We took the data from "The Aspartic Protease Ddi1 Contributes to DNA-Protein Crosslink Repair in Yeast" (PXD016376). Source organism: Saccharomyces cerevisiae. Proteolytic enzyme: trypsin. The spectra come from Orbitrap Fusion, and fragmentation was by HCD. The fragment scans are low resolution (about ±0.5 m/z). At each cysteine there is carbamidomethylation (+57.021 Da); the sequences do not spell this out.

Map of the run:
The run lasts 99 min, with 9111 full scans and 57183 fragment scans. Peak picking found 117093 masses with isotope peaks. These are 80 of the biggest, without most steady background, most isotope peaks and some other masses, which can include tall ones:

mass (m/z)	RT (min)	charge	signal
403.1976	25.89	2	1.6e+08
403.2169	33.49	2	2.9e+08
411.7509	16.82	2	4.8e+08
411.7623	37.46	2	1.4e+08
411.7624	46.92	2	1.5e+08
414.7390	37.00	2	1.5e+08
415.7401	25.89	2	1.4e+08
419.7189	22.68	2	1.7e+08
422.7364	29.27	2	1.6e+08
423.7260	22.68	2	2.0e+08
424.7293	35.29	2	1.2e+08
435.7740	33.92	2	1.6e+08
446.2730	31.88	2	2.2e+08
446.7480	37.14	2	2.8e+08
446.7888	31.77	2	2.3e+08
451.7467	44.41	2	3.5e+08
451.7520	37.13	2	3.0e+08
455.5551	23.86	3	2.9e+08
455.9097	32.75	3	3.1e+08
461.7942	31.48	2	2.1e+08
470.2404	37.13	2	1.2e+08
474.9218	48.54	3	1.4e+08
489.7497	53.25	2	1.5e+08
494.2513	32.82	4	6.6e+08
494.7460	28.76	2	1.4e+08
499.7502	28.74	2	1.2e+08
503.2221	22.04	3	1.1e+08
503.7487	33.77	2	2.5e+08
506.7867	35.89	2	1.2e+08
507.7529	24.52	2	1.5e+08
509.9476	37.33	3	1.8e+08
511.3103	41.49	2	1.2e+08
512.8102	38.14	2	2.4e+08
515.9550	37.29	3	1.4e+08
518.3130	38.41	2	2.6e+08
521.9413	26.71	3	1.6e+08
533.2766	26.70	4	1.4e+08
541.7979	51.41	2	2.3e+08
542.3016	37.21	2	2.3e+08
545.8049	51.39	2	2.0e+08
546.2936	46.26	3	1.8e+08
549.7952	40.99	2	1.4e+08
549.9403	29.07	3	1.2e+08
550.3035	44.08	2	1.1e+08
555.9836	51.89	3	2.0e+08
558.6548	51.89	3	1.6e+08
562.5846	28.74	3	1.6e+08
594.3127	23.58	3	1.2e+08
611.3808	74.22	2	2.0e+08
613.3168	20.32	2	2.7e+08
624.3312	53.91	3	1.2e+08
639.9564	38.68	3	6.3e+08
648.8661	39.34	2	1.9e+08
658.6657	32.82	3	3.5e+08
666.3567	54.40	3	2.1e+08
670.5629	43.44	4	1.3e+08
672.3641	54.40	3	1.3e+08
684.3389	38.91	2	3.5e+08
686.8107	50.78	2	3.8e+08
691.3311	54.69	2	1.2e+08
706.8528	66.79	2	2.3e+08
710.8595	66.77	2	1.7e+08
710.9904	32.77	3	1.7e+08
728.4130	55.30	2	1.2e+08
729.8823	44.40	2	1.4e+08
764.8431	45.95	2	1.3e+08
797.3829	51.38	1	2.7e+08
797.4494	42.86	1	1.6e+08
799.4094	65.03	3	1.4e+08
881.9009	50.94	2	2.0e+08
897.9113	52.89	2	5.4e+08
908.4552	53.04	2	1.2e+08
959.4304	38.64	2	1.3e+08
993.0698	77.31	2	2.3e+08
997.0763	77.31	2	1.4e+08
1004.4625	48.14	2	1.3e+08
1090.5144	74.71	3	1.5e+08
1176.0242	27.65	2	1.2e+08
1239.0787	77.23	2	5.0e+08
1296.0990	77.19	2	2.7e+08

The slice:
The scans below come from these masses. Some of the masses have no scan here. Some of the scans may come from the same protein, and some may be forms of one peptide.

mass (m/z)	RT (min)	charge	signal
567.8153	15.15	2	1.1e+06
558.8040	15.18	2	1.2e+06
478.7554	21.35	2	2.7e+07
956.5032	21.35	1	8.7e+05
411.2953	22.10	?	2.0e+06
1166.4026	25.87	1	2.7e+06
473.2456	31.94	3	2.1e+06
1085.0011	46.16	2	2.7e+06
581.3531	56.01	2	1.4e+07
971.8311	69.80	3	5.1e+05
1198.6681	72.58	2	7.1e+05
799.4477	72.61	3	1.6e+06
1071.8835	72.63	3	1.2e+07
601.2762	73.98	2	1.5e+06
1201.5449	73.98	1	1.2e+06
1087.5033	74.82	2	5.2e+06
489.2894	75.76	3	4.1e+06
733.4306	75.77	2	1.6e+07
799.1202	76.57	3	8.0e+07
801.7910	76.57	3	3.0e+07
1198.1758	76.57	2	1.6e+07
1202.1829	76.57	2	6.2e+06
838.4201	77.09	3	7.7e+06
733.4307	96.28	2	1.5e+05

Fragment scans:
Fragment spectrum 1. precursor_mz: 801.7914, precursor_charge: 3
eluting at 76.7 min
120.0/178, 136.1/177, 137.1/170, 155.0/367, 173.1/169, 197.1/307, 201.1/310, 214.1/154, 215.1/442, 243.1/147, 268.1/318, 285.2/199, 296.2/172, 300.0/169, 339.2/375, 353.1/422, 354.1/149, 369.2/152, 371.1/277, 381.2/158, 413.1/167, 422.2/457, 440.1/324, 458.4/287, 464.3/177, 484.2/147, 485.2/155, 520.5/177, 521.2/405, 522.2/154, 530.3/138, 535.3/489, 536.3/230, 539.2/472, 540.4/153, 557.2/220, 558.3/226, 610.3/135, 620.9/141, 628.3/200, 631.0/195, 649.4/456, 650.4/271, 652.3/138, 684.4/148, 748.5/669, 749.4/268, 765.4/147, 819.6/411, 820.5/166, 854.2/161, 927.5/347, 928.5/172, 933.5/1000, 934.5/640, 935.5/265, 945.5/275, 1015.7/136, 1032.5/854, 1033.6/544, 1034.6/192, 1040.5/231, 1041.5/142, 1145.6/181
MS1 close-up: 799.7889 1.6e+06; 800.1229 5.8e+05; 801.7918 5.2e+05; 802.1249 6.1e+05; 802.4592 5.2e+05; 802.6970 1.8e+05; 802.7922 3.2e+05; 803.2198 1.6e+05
Sequences that fit:
* EIQSVASETLISIVNAVNPVAIK[+8.0142] [0.99]
Source protein: Elongation factor 3A (YEF3, P16521)
Assignments: y1 at 155.0; y2 at 268.1; y3 at 339.2; y5 at 535.3; y6 at 649.4; y7 at 748.5; y8 at 819.6; y9 at 933.5; y10 at 1032.5; y11 at 1145.6; b2 at 243.1; b3 at 371.1; b5 at 557.2; b6 at 628.3; b9 at 945.5; b3-H2O at 353.1; b4-H2O at 440.1; b5-H2O at 539.2; b6-H2O at 610.3; b10-H2O at 1040.5; b12-H2O++ at 620.9; a2 at 215.1; y5 isotope at 536.3; b5-H2O isotope at 540.4; y7 isotope at 749.4; y8 isotope at 820.5; y9 isotope at 934.5; y10 isotope at 1033.6

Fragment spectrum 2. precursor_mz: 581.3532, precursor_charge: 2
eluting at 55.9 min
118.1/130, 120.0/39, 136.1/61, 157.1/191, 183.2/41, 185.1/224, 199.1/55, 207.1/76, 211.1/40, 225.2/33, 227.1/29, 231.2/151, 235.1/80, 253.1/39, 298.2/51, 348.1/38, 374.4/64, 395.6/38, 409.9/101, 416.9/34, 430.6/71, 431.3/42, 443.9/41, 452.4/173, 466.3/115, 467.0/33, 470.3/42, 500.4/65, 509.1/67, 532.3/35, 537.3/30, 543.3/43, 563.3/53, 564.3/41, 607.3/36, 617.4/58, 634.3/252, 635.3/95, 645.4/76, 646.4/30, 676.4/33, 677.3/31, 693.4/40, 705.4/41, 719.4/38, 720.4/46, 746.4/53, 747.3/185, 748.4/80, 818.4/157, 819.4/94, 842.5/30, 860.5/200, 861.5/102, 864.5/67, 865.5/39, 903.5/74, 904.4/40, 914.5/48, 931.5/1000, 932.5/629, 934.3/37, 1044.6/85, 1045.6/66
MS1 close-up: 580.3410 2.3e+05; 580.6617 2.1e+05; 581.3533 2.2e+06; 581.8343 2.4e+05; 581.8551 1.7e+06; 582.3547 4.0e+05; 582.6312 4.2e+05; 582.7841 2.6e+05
Sequences that fit:
* ALLPHLTNAIV [0.99]
Source protein: Elongation factor 3A (YEF3, P16521)
Assignments: y1 at 118.1; y2 at 231.2; y8 at 864.5; b2 at 185.1; b3 at 298.2; b5 at 532.3; b6 at 645.4; b7 at 746.4; b8 at 860.5; b9 at 931.5; b9++ at 466.3; b10 at 1044.6; b8-H2O at 842.5; b9-NH3 at 914.5; a2 at 157.1; a6 at 617.4; a9 at 903.5; b6 isotope at 646.4; b8 isotope at 861.5; y8 isotope at 865.5; b9 isotope at 932.5; b10 isotope at 1045.6

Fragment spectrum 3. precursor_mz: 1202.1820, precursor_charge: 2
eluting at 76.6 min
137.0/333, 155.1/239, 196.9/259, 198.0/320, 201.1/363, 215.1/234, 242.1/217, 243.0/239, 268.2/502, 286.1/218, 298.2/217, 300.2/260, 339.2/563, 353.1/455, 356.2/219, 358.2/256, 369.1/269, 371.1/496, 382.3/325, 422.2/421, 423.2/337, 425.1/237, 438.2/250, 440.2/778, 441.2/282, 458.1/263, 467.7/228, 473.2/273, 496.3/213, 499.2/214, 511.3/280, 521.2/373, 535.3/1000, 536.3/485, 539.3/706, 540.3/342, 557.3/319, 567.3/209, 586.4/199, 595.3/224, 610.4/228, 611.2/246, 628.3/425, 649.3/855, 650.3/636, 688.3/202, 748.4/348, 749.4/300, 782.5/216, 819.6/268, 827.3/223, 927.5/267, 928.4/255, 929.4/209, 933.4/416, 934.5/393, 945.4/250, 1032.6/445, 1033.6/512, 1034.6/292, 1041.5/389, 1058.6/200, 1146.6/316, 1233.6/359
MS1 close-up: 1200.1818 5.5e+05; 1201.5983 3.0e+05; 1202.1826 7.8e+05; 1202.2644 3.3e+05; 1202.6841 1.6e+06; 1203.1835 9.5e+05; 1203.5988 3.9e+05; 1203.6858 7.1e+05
The same neutral mass as scan 1, in a different charge state and at about the same time. Recurring here: that scan's y1, y2, y3, y5, y6, y7, y9 and y10.
Sequences that fit:
* EIQSVASETLISIVNAVNPVAIK[+8.0142] [0.99]
Source protein: Elongation factor 3A (YEF3, P16521)
Assignments: y1 at 155.1; y2 at 268.2; y3 at 339.2; y4 at 438.2; y5 at 535.3; y6 at 649.3; y7 at 748.4; y9 at 933.4; y10 at 1032.6; b2 at 243.0; b3 at 371.1; b4 at 458.1; b5 at 557.3; b6 at 628.3; b9 at 945.4; b10 at 1058.6; y1-H2O at 137.0; b3-H2O at 353.1; b4-H2O at 440.2; b5-H2O at 539.3; b6-H2O at 610.4; b6-NH3 at 611.2; b8-NH3 at 827.3; b9-H2O at 927.5; b10-NH3 at 1041.5; a2 at 215.1; b5-H2O isotope at 540.3

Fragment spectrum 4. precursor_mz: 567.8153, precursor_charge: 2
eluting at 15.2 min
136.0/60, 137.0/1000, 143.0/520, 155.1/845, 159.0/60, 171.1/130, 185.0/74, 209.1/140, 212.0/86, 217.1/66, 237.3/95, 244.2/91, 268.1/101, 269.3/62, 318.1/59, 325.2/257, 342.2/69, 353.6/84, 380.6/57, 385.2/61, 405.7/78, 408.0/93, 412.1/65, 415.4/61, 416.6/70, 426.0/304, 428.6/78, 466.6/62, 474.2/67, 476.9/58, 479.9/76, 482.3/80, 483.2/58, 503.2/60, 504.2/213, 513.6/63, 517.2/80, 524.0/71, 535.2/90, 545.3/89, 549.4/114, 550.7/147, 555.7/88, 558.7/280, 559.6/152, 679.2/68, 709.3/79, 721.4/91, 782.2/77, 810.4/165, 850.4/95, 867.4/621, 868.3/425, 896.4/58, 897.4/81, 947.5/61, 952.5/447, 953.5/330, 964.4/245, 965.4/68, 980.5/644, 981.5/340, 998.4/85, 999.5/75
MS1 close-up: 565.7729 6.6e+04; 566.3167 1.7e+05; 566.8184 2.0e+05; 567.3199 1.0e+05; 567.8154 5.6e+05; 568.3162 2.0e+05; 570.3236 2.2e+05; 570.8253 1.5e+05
Sequences that fit:
* GLNER[+10.0083]ETGIK[+8.0142] [0.99]
Source protein: Elongation factor 3A (YEF3, P16521)
Assignments: y1 at 155.1; y3 at 325.2; y6 at 721.4; y7++ at 426.0; y8 at 964.4; b2 at 171.1; b6 at 709.3; b7 at 810.4; b8 at 867.4; b9 at 980.5; y1-H2O at 137.0; y8-NH3 at 947.5; b3-NH3 at 268.1; a2 at 143.0; y7 or b8-NH3 at 850.4; precursor-H2O++ at 558.7; b8 isotope at 868.3; y8 isotope at 965.4; b9 isotope at 981.5

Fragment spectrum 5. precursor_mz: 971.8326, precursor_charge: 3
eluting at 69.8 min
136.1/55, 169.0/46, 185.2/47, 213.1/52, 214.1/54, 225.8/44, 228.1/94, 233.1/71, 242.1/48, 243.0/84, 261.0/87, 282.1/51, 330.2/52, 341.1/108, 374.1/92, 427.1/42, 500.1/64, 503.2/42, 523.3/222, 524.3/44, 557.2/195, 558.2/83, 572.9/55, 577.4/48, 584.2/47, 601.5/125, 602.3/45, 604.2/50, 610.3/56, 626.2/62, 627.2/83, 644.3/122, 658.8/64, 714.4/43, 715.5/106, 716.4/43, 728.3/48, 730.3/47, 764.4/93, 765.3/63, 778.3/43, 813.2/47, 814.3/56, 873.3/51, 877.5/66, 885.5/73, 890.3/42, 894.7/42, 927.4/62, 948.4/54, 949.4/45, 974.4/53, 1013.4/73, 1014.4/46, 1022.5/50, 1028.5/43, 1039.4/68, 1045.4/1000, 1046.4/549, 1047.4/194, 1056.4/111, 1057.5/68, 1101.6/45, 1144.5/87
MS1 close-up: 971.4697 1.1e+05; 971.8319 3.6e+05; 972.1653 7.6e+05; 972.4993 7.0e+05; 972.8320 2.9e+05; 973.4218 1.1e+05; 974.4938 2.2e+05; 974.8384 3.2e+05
Sequences that fit:
* NQSNLSPSVEPYIVQLVPAICTNAGNK [0.99]
Source protein: Elongation factor 3A (YEF3, P16521)
Assignments: y2 at 261.0; y5 at 503.2; y6 at 604.2; y7 at 764.4; y8 at 877.5; y9 at 948.4; y10 at 1045.4; y10++ at 523.3; y11 at 1144.5; b2 at 243.0; b3 at 330.2; b5 at 557.2; b6 at 644.3; b9 at 927.4; b10 at 1056.4; b13++ at 715.5; b16++ at 885.5; b4-NH3 at 427.1; b6-NH3 at 627.2; b10-NH3 at 1039.4; Y immonium at 136.1; b5 isotope at 558.2; y10 isotope at 1046.4; b10 isotope at 1057.5

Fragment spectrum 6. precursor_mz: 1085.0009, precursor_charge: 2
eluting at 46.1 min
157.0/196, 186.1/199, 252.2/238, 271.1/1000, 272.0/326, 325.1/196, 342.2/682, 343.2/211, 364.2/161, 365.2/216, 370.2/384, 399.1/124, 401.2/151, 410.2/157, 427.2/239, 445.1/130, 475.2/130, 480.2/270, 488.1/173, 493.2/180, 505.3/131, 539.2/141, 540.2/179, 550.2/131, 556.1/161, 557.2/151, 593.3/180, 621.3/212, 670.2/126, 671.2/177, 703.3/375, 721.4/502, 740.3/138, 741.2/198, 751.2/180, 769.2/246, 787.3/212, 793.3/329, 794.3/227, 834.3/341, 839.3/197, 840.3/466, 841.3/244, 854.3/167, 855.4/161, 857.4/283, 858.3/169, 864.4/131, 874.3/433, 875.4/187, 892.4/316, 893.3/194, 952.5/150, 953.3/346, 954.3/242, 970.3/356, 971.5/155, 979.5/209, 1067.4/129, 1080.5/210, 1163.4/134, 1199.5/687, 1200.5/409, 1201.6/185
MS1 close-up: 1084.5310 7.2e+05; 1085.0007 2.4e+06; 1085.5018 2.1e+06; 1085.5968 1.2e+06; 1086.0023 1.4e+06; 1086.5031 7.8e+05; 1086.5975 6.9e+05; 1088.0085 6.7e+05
Sequences that fit:
* VGNVGEDDAIPEVSHAGDVSTT [0.99]
Source protein: Elongation factor 3A (YEF3, P16521)
Assignments: y8 at 787.3; y9 at 874.3; y12 at 1199.5; b2 at 157.0; b3 at 271.1; b4 at 370.2; b5 at 427.2; b6 at 556.1; b7 at 671.2; b9 at 857.4; b10 at 970.3; b11 at 1067.4; b5-NH3 at 410.2; b6-NH3 at 539.2; b8-NH3 at 769.2; b9-H2O at 839.3; b9-NH3 at 840.3; b10-H2O at 952.5; b10-NH3 at 953.3; a4 at 342.2; a5 at 399.1; b9-NH3 isotope at 841.3; b9 isotope at 858.3; y9 isotope at 875.4; b10-NH3 isotope at 954.3; b10 isotope at 971.5; y12 isotope at 1200.5

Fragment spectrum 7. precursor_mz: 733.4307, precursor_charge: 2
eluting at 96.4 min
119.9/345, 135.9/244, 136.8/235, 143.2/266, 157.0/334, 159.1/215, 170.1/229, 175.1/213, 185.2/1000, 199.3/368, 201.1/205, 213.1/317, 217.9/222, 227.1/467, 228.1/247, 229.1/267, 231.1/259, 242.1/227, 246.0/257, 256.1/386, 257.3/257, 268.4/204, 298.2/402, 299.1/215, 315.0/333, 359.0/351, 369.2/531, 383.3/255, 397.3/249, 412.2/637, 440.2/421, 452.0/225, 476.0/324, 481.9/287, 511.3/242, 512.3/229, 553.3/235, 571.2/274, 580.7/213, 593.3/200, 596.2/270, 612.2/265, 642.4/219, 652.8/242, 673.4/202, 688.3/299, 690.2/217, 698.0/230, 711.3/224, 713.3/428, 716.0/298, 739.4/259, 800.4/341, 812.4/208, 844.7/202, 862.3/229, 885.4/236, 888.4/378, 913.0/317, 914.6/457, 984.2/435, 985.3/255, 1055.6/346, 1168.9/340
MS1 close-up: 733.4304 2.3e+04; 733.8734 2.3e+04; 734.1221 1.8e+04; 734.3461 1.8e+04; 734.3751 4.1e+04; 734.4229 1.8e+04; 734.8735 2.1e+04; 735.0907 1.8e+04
Sequences that fit:
* IAILAAISAMVDAAK[+8.0142] [0.99]
Source protein: Elongation factor 3A (YEF3, P16521)
Assignments: y4 at 412.2; y5 at 511.3; y6 at 642.4; y7 at 713.3; y8 at 800.4; y10 at 984.2; y11 at 1055.6; y12 at 1168.9; b2 at 185.2; b3 at 298.2; b6 at 553.3; a2 at 157.0; a4 at 383.3; y10 isotope at 985.3

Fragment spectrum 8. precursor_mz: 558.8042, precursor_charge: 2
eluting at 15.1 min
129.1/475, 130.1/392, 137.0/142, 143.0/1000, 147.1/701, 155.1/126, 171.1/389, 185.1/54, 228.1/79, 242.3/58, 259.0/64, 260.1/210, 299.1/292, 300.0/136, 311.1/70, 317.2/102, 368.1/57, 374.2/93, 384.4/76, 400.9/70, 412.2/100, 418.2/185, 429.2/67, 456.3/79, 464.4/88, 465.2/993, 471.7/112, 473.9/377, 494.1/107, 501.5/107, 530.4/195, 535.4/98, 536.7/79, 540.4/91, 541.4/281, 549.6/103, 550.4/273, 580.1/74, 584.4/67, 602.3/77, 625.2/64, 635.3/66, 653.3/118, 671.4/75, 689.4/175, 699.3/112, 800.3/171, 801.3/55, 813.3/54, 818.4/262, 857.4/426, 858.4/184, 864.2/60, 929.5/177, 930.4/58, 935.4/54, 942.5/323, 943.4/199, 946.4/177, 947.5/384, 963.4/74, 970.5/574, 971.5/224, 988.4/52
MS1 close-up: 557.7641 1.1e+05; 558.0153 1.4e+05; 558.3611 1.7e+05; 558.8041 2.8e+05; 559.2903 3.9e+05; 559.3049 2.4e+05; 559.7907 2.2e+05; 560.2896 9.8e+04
Sequences that fit:
* GLNERETGIK [0.99]
Source protein: Elongation factor 3A (YEF3, P16521)
Assignments: y1 at 147.1; y2 at 260.1; y3 at 317.2; y4 at 418.2; y8 at 946.4; y8++ at 473.9; y9++ at 530.4; b2 at 171.1; b6 at 699.3; b7 at 800.3; b8 at 857.4; b8++ at 429.2; b9 at 970.5; y1-H2O at 129.1; y3-H2O at 299.1; y8-NH3 at 929.5; a2 at 143.0; a6 at 671.4; precursor-H2O++ at 549.6; b7 isotope at 801.3; b8 isotope at 858.4; y8-NH3 isotope at 930.4; b9 isotope at 971.5

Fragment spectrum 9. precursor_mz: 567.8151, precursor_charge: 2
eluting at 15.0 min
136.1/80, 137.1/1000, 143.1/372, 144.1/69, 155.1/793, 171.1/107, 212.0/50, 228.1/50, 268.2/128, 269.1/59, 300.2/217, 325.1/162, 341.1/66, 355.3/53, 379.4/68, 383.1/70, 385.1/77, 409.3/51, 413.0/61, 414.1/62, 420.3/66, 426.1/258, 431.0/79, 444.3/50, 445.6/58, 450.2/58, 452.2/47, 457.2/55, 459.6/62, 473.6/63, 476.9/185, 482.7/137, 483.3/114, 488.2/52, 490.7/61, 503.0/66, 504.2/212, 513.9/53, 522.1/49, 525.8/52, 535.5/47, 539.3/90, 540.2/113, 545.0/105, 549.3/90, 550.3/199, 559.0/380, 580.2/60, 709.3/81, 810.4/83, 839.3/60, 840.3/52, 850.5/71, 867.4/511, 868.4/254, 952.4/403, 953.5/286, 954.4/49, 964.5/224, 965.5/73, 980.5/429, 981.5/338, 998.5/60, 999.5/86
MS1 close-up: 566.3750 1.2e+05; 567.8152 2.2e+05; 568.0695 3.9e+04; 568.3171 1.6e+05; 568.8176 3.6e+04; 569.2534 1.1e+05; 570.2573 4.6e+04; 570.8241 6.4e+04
The same precursor as scan 4 and at about the same time. Recurring here: scan 4's b2, b6, b7, b8, b9, y1, y3 and y8.
Sequences that fit:
* GLNER[+10.0083]ETGIK[+8.0142] [0.99]
Source protein: Elongation factor 3A (YEF3, P16521)
Assignments: y1 at 155.1; y2 at 268.2; y3 at 325.1; y8 at 964.5; y8++ at 482.7; y9++ at 539.3; b2 at 171.1; b4 at 414.1; b5 at 580.2; b6 at 709.3; b7 at 810.4; b8 at 867.4; b9 at 980.5; y1-H2O at 137.1; y4-NH3 at 409.3; a2 at 143.1; y7++ or y4 at 426.1; precursor-H2O++ at 559.0; b8 isotope at 868.4; y8 isotope at 965.5; b9 isotope at 981.5

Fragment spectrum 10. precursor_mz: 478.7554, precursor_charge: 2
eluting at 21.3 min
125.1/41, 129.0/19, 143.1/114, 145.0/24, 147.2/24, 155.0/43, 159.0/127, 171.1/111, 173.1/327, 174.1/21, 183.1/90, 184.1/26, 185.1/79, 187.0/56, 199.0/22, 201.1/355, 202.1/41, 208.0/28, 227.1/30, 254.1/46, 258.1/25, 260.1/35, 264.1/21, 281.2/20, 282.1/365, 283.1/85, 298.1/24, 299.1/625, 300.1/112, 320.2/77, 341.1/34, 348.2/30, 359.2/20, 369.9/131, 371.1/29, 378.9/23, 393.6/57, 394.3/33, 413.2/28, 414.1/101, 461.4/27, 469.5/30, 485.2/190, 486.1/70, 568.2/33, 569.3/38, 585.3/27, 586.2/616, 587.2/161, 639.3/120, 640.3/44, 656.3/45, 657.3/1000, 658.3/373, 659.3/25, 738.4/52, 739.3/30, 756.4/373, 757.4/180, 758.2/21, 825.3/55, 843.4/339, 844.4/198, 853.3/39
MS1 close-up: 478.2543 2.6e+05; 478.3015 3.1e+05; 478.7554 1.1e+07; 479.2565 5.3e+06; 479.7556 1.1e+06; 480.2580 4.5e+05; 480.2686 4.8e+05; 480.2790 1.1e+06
Sequences that fit:
* LSVATADNR[+10.0083] [0.99]
Source protein: Elongation factor 3A (YEF3, P16521)
Assignments: y1 at 185.1; y2 at 299.1; y3 at 414.1; y4 at 485.2; y5 at 586.2; y6 at 657.3; y7 at 756.4; y8 at 843.4; b2 at 201.1; b3 at 300.1; b4 at 371.1; y2-H2O at 281.2; y5-H2O at 568.2; y5-NH3 at 569.3; y6-H2O at 639.3; y7-H2O at 738.4; y7-H2O++ at 369.9; y8-H2O at 825.3; b2-H2O at 183.1; b3-H2O at 282.1; a2 at 173.1; y4 isotope at 486.1; y5 isotope at 587.2; y7 isotope at 757.4; y8 isotope at 844.4

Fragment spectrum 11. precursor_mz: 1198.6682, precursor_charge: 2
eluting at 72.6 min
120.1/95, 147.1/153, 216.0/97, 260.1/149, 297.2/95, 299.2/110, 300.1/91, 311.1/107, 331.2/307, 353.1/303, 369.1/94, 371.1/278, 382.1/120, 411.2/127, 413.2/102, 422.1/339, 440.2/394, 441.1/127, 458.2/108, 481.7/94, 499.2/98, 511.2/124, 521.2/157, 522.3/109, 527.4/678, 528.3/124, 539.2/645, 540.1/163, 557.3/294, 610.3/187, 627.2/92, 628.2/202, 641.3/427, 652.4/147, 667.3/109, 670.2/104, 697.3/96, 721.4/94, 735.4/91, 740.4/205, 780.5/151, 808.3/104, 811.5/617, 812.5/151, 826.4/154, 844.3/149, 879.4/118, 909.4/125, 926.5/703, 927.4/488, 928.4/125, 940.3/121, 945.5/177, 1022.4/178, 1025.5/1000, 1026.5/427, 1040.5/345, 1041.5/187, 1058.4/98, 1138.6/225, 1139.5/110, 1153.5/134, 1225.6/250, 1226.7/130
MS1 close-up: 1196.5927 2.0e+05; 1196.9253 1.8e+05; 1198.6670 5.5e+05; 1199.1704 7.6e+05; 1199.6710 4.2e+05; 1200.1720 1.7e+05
Relative to scan 3, this peptide measures about 7.03 Da lighter. Recurring here: that scan's b3, b4, b5, b6, b9 and b10. Moved by the same mass: scan 3's y9 to 926.5, y10 to 1025.5.
Sequences that fit:
* EIQSVASETLISIVN[+0.9840]AVNPVAIK [0.95]
Source protein: Elongation factor 3A (YEF3, P16521)
Assignments: y1 at 147.1; y2 at 260.1; y3 at 331.2; y5 at 527.4; y6 at 641.3; y7 at 740.4; y8 at 811.5; y9 at 926.5; y10 at 1025.5; y11 at 1138.6; y12 at 1225.6; b3 at 371.1; b4 at 458.2; b5 at 557.3; b6 at 628.2; b8 at 844.3; b9 at 945.5; b10 at 1058.4; y4-NH3 at 413.2; b3-H2O at 353.1; b4-H2O at 440.2; b5-H2O at 539.2; b6-H2O at 610.3; b7-H2O at 697.3; b8-H2O at 826.4; b10-H2O at 1040.5; b11-H2O at 1153.5; y5 isotope at 528.3; b5-H2O isotope at 540.1; y8 isotope at 812.5; y9 isotope at 927.4; y10 isotope at 1026.5; y11 isotope at 1139.5; y12 isotope at 1226.7

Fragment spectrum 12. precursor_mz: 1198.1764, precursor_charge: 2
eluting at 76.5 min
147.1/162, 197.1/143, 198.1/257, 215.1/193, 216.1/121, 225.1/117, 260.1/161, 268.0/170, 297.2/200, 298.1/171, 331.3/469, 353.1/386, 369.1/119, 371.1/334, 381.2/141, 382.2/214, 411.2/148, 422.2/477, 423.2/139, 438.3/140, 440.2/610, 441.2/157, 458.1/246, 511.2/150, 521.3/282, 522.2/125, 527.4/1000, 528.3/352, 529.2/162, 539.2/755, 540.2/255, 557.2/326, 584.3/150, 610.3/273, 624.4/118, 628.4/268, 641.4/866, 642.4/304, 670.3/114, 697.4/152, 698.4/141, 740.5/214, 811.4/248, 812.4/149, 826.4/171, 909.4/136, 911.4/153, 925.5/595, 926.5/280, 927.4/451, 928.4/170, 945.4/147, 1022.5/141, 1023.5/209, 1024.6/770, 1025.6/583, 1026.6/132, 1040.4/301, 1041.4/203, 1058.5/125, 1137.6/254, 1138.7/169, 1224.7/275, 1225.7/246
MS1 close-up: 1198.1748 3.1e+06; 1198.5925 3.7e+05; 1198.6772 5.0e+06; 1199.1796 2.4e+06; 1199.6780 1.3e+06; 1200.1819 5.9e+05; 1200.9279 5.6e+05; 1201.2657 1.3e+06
Compared with scan 11, the neutral mass is about 0.98 Da lighter. The peaks in common include that scan's b10, y1, y2, y3, y5, y6, y7 and y8.
Sequences that fit:
* EIQSVASETLISIVNAVNPVAIK [0.99]
Source protein: Elongation factor 3A (YEF3, P16521)
Assignments: y1 at 147.1; y2 at 260.1; y3 at 331.3; y5 at 527.4; y6 at 641.4; y7 at 740.5; y8 at 811.4; y9 at 925.5; y10 at 1024.6; y11 at 1137.6; y12 at 1224.7; b3 at 371.1; b4 at 458.1; b5 at 557.2; b6 at 628.4; b9 at 945.4; b10 at 1058.5; b2-H2O at 225.1; b3-H2O at 353.1; b4-H2O at 440.2; b5-H2O at 539.2; b6-H2O at 610.3; b7-H2O at 697.4; b8-H2O at 826.4; b9-H2O at 927.4; b10-H2O at 1040.4; a2 at 215.1; y5 isotope at 528.3; y6 isotope at 642.4; y8 isotope at 812.4; y9 isotope at 926.5; y10 isotope at 1025.6; y11 isotope at 1138.7; y12 isotope at 1225.7

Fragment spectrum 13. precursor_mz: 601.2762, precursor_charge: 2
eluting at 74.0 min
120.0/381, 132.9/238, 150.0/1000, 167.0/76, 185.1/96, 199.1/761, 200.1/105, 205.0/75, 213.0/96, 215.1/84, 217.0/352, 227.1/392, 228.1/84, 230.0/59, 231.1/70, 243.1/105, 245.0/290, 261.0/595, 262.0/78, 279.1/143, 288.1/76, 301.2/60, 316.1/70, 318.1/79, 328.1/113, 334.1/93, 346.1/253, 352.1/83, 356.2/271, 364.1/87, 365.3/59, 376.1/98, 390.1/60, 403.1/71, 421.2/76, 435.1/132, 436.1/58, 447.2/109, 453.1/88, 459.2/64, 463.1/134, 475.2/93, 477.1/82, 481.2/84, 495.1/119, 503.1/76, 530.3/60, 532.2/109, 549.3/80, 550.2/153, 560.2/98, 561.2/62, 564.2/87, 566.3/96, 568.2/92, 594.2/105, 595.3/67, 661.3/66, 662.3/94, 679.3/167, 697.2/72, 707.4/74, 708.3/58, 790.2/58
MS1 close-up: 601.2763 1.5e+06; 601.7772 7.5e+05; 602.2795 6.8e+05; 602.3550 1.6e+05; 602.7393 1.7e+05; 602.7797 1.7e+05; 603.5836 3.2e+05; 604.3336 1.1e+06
Sequences that fit:
* LIEFGFTDEM [0.99]
Source protein: Elongation factor 3A (YEF3, P16521)
Assignments: y1 at 150.0; y2 at 279.1; y4 at 495.1; b2 at 227.1; b3 at 356.2; b4 at 503.1; b5 at 560.2; b6 at 707.4; y2-H2O at 261.0; y3-H2O at 376.1; y4-H2O at 477.1; a2 at 199.1; a3 at 328.1; a4 at 475.2; F immonium at 120.0

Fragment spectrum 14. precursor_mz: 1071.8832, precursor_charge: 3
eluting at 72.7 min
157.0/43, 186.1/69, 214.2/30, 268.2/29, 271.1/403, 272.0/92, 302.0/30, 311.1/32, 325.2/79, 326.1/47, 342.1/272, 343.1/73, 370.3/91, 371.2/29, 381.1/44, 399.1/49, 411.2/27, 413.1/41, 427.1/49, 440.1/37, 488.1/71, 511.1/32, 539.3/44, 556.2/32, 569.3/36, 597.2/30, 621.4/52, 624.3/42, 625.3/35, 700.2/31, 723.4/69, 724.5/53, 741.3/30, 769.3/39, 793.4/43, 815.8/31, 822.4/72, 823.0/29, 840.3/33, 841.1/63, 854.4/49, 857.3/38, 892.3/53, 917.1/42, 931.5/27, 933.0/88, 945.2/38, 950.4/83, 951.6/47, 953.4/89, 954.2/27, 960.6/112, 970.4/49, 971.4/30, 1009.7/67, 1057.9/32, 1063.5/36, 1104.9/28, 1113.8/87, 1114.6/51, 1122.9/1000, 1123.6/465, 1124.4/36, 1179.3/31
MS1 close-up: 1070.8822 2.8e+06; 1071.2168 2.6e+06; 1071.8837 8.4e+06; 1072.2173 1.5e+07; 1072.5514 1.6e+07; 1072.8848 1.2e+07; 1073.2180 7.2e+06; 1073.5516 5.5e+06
Relative to scan 6, the neutral mass is about 1044.64 Da heavier. The peaks in common include that scan's b2, b3, b4, b5, b6, b9 and b10.
Sequences that fit:
* VGNVGEDDAIPEVSHAGDVSTTLQVVNELLK[+8.0142] [0.99]
Source protein: Elongation factor 3A (YEF3, P16521)
Assignments: y2 at 268.2; y3 at 381.1; y5 at 624.3; y6 at 723.4; y7 at 822.4; y8 at 950.4; y9 at 1063.5; y19++ at 1009.7; y21++ at 1122.9; b2 at 157.0; b3 at 271.1; b4 at 370.3; b5 at 427.1; b6 at 556.2; b9 at 857.3; b10 at 970.4; b19++ at 931.5; b9-NH3 at 840.3; b10-NH3 at 953.4; b23-H2O++ at 1123.6; a4 at 342.1; y21-H2O++ or y21-NH3++ at 1113.8; b4 isotope at 371.2; y8 isotope at 951.6; b10-NH3 isotope at 954.2; b10 isotope at 971.4

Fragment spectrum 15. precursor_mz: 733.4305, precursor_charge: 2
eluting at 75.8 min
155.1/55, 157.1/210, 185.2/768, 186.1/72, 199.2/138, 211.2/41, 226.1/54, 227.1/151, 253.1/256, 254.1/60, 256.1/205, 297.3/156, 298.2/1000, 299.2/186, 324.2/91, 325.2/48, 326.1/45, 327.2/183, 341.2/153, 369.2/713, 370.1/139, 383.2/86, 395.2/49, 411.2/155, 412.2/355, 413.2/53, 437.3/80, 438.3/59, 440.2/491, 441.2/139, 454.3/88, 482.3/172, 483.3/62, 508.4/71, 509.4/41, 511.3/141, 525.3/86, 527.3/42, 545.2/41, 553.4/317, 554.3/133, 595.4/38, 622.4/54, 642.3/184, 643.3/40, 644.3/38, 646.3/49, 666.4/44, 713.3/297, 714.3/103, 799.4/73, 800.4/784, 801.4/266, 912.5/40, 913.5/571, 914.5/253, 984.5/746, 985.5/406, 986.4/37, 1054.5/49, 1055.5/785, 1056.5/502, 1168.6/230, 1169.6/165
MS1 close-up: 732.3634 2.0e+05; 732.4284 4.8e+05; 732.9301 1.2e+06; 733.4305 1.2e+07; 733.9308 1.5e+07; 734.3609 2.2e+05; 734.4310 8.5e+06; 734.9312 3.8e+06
Same precursor as scan 7, but 21 min earlier. The peaks in common include scan 7's y4, y5, y6, y7, y8, y10, y11 and y12.
Sequences that fit:
* IAILAAISAMVDAAK[+8.0142] [0.99]
Source protein: Elongation factor 3A (YEF3, P16521)
Assignments: y1 at 155.1; y2 at 226.1; y3 at 297.3; y4 at 412.2; y5 at 511.3; y6 at 642.3; y7 at 713.3; y8 at 800.4; y9 at 913.5; y10 at 984.5; y11 at 1055.5; y12 at 1168.6; b2 at 185.2; b3 at 298.2; b4 at 411.2; b5 at 482.3; b6 at 553.4; b7 at 666.4; b11 at 1054.5; y4-NH3 at 395.2; a2 at 157.1; a4 at 383.2; a5 at 454.3; a6 at 525.3; y4 isotope at 413.2; b5 isotope at 483.3; b6 isotope at 554.3; y6 isotope at 643.3; y7 isotope at 714.3; y8 isotope at 801.4; y9 isotope at 914.5; y10 isotope at 985.5; y11 isotope at 1056.5

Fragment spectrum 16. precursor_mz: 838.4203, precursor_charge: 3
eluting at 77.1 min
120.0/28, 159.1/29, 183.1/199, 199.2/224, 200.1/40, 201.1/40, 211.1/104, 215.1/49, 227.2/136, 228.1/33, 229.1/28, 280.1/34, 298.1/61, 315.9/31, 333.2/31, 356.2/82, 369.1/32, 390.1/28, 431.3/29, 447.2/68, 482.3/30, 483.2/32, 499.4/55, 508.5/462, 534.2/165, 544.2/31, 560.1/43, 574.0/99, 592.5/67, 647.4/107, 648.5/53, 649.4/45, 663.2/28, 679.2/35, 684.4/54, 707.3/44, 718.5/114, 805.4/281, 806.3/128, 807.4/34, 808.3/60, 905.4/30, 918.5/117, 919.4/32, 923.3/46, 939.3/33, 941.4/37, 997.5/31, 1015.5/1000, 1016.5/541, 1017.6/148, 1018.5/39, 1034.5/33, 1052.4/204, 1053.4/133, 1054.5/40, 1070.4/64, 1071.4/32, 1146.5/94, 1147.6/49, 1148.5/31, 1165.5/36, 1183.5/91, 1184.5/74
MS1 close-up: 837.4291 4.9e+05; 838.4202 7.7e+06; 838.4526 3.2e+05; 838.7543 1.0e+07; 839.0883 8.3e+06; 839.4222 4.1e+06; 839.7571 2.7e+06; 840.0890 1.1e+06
Compared with scan 13, this peptide measures about 1311.70 Da heavier. Shared peaks include that scan's b2, b3, b5 and b6.
Sequences that fit:
* LIEFGFTDEMIAMPISALSGGWK [0.99]
Source protein: Elongation factor 3A (YEF3, P16521)
Assignments: y2 at 333.2; y3 at 390.1; y4 at 447.2; y5 at 534.2; y6 at 647.4; y7 at 718.5; y8 at 805.4; y9 at 918.5; y10 at 1015.5; y10++ at 508.5; y11 at 1146.5; y11++ at 574.0; b2 at 227.2; b3 at 356.2; b5 at 560.1; b6 at 707.3; b7 at 808.3; b8 at 923.3; b9 at 1052.4; b10 at 1183.5; b12++ at 684.4; b8-H2O at 905.4; b10-H2O at 1165.5; a2 at 199.2; F immonium at 120.0; W immonium at 159.1; y6 isotope at 648.5; y8 isotope at 806.3; y9 isotope at 919.4; y10 isotope at 1016.5; b9 isotope at 1053.4; y11 isotope at 1147.6; b10 isotope at 1184.5

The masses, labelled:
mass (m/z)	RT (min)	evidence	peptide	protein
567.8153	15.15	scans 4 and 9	GLNER[+10.0083]ETGIK[+8.0142]	YEF3
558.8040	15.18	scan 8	GLNERETGIK	YEF3
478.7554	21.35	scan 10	LSVATADNR[+10.0083]	YEF3
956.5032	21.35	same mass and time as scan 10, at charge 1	LSVATADNR[+10.0083]	YEF3
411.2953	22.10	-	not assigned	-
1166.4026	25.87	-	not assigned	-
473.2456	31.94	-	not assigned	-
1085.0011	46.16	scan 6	VGNVGEDDAIPEVSHAGDVSTT	YEF3
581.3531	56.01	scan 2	ALLPHLTNAIV	YEF3
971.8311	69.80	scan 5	NQSNLSPSVEPYIVQLVPAICTNAGNK	YEF3
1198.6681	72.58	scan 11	EIQSVASETLISIVN[+0.9840]AVNPVAIK	YEF3
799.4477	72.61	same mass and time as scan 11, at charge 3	EIQSVASETLISIVN[+0.9840]AVNPVAIK	YEF3
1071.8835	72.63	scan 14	VGNVGEDDAIPEVSHAGDVSTTLQVVNELLK[+8.0142]	YEF3
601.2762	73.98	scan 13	LIEFGFTDEM	YEF3
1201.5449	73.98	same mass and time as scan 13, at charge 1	LIEFGFTDEM	YEF3
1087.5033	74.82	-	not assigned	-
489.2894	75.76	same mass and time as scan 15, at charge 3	IAILAAISAMVDAAK[+8.0142]	YEF3
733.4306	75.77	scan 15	IAILAAISAMVDAAK[+8.0142]	YEF3
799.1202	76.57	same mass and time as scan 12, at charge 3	EIQSVASETLISIVNAVNPVAIK	YEF3
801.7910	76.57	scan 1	EIQSVASETLISIVNAVNPVAIK[+8.0142]	YEF3
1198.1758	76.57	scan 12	EIQSVASETLISIVNAVNPVAIK	YEF3
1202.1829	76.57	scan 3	EIQSVASETLISIVNAVNPVAIK[+8.0142]	YEF3
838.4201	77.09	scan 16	LIEFGFTDEMIAMPISALSGGWK	YEF3
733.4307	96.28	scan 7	IAILAAISAMVDAAK[+8.0142]	YEF3

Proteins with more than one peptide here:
- Scans 1, 2, 3, 4, 5, 6, 7, 8, 9, 10, 11, 12, 13, 14, 15 and 16: 10 peptides of Elongation factor 3A (YEF3, P16521). These scans cover residues 18-26, 76-102, 105-138, 147-161, 254-263, 320-350 and 527-549 of its 1044 residues.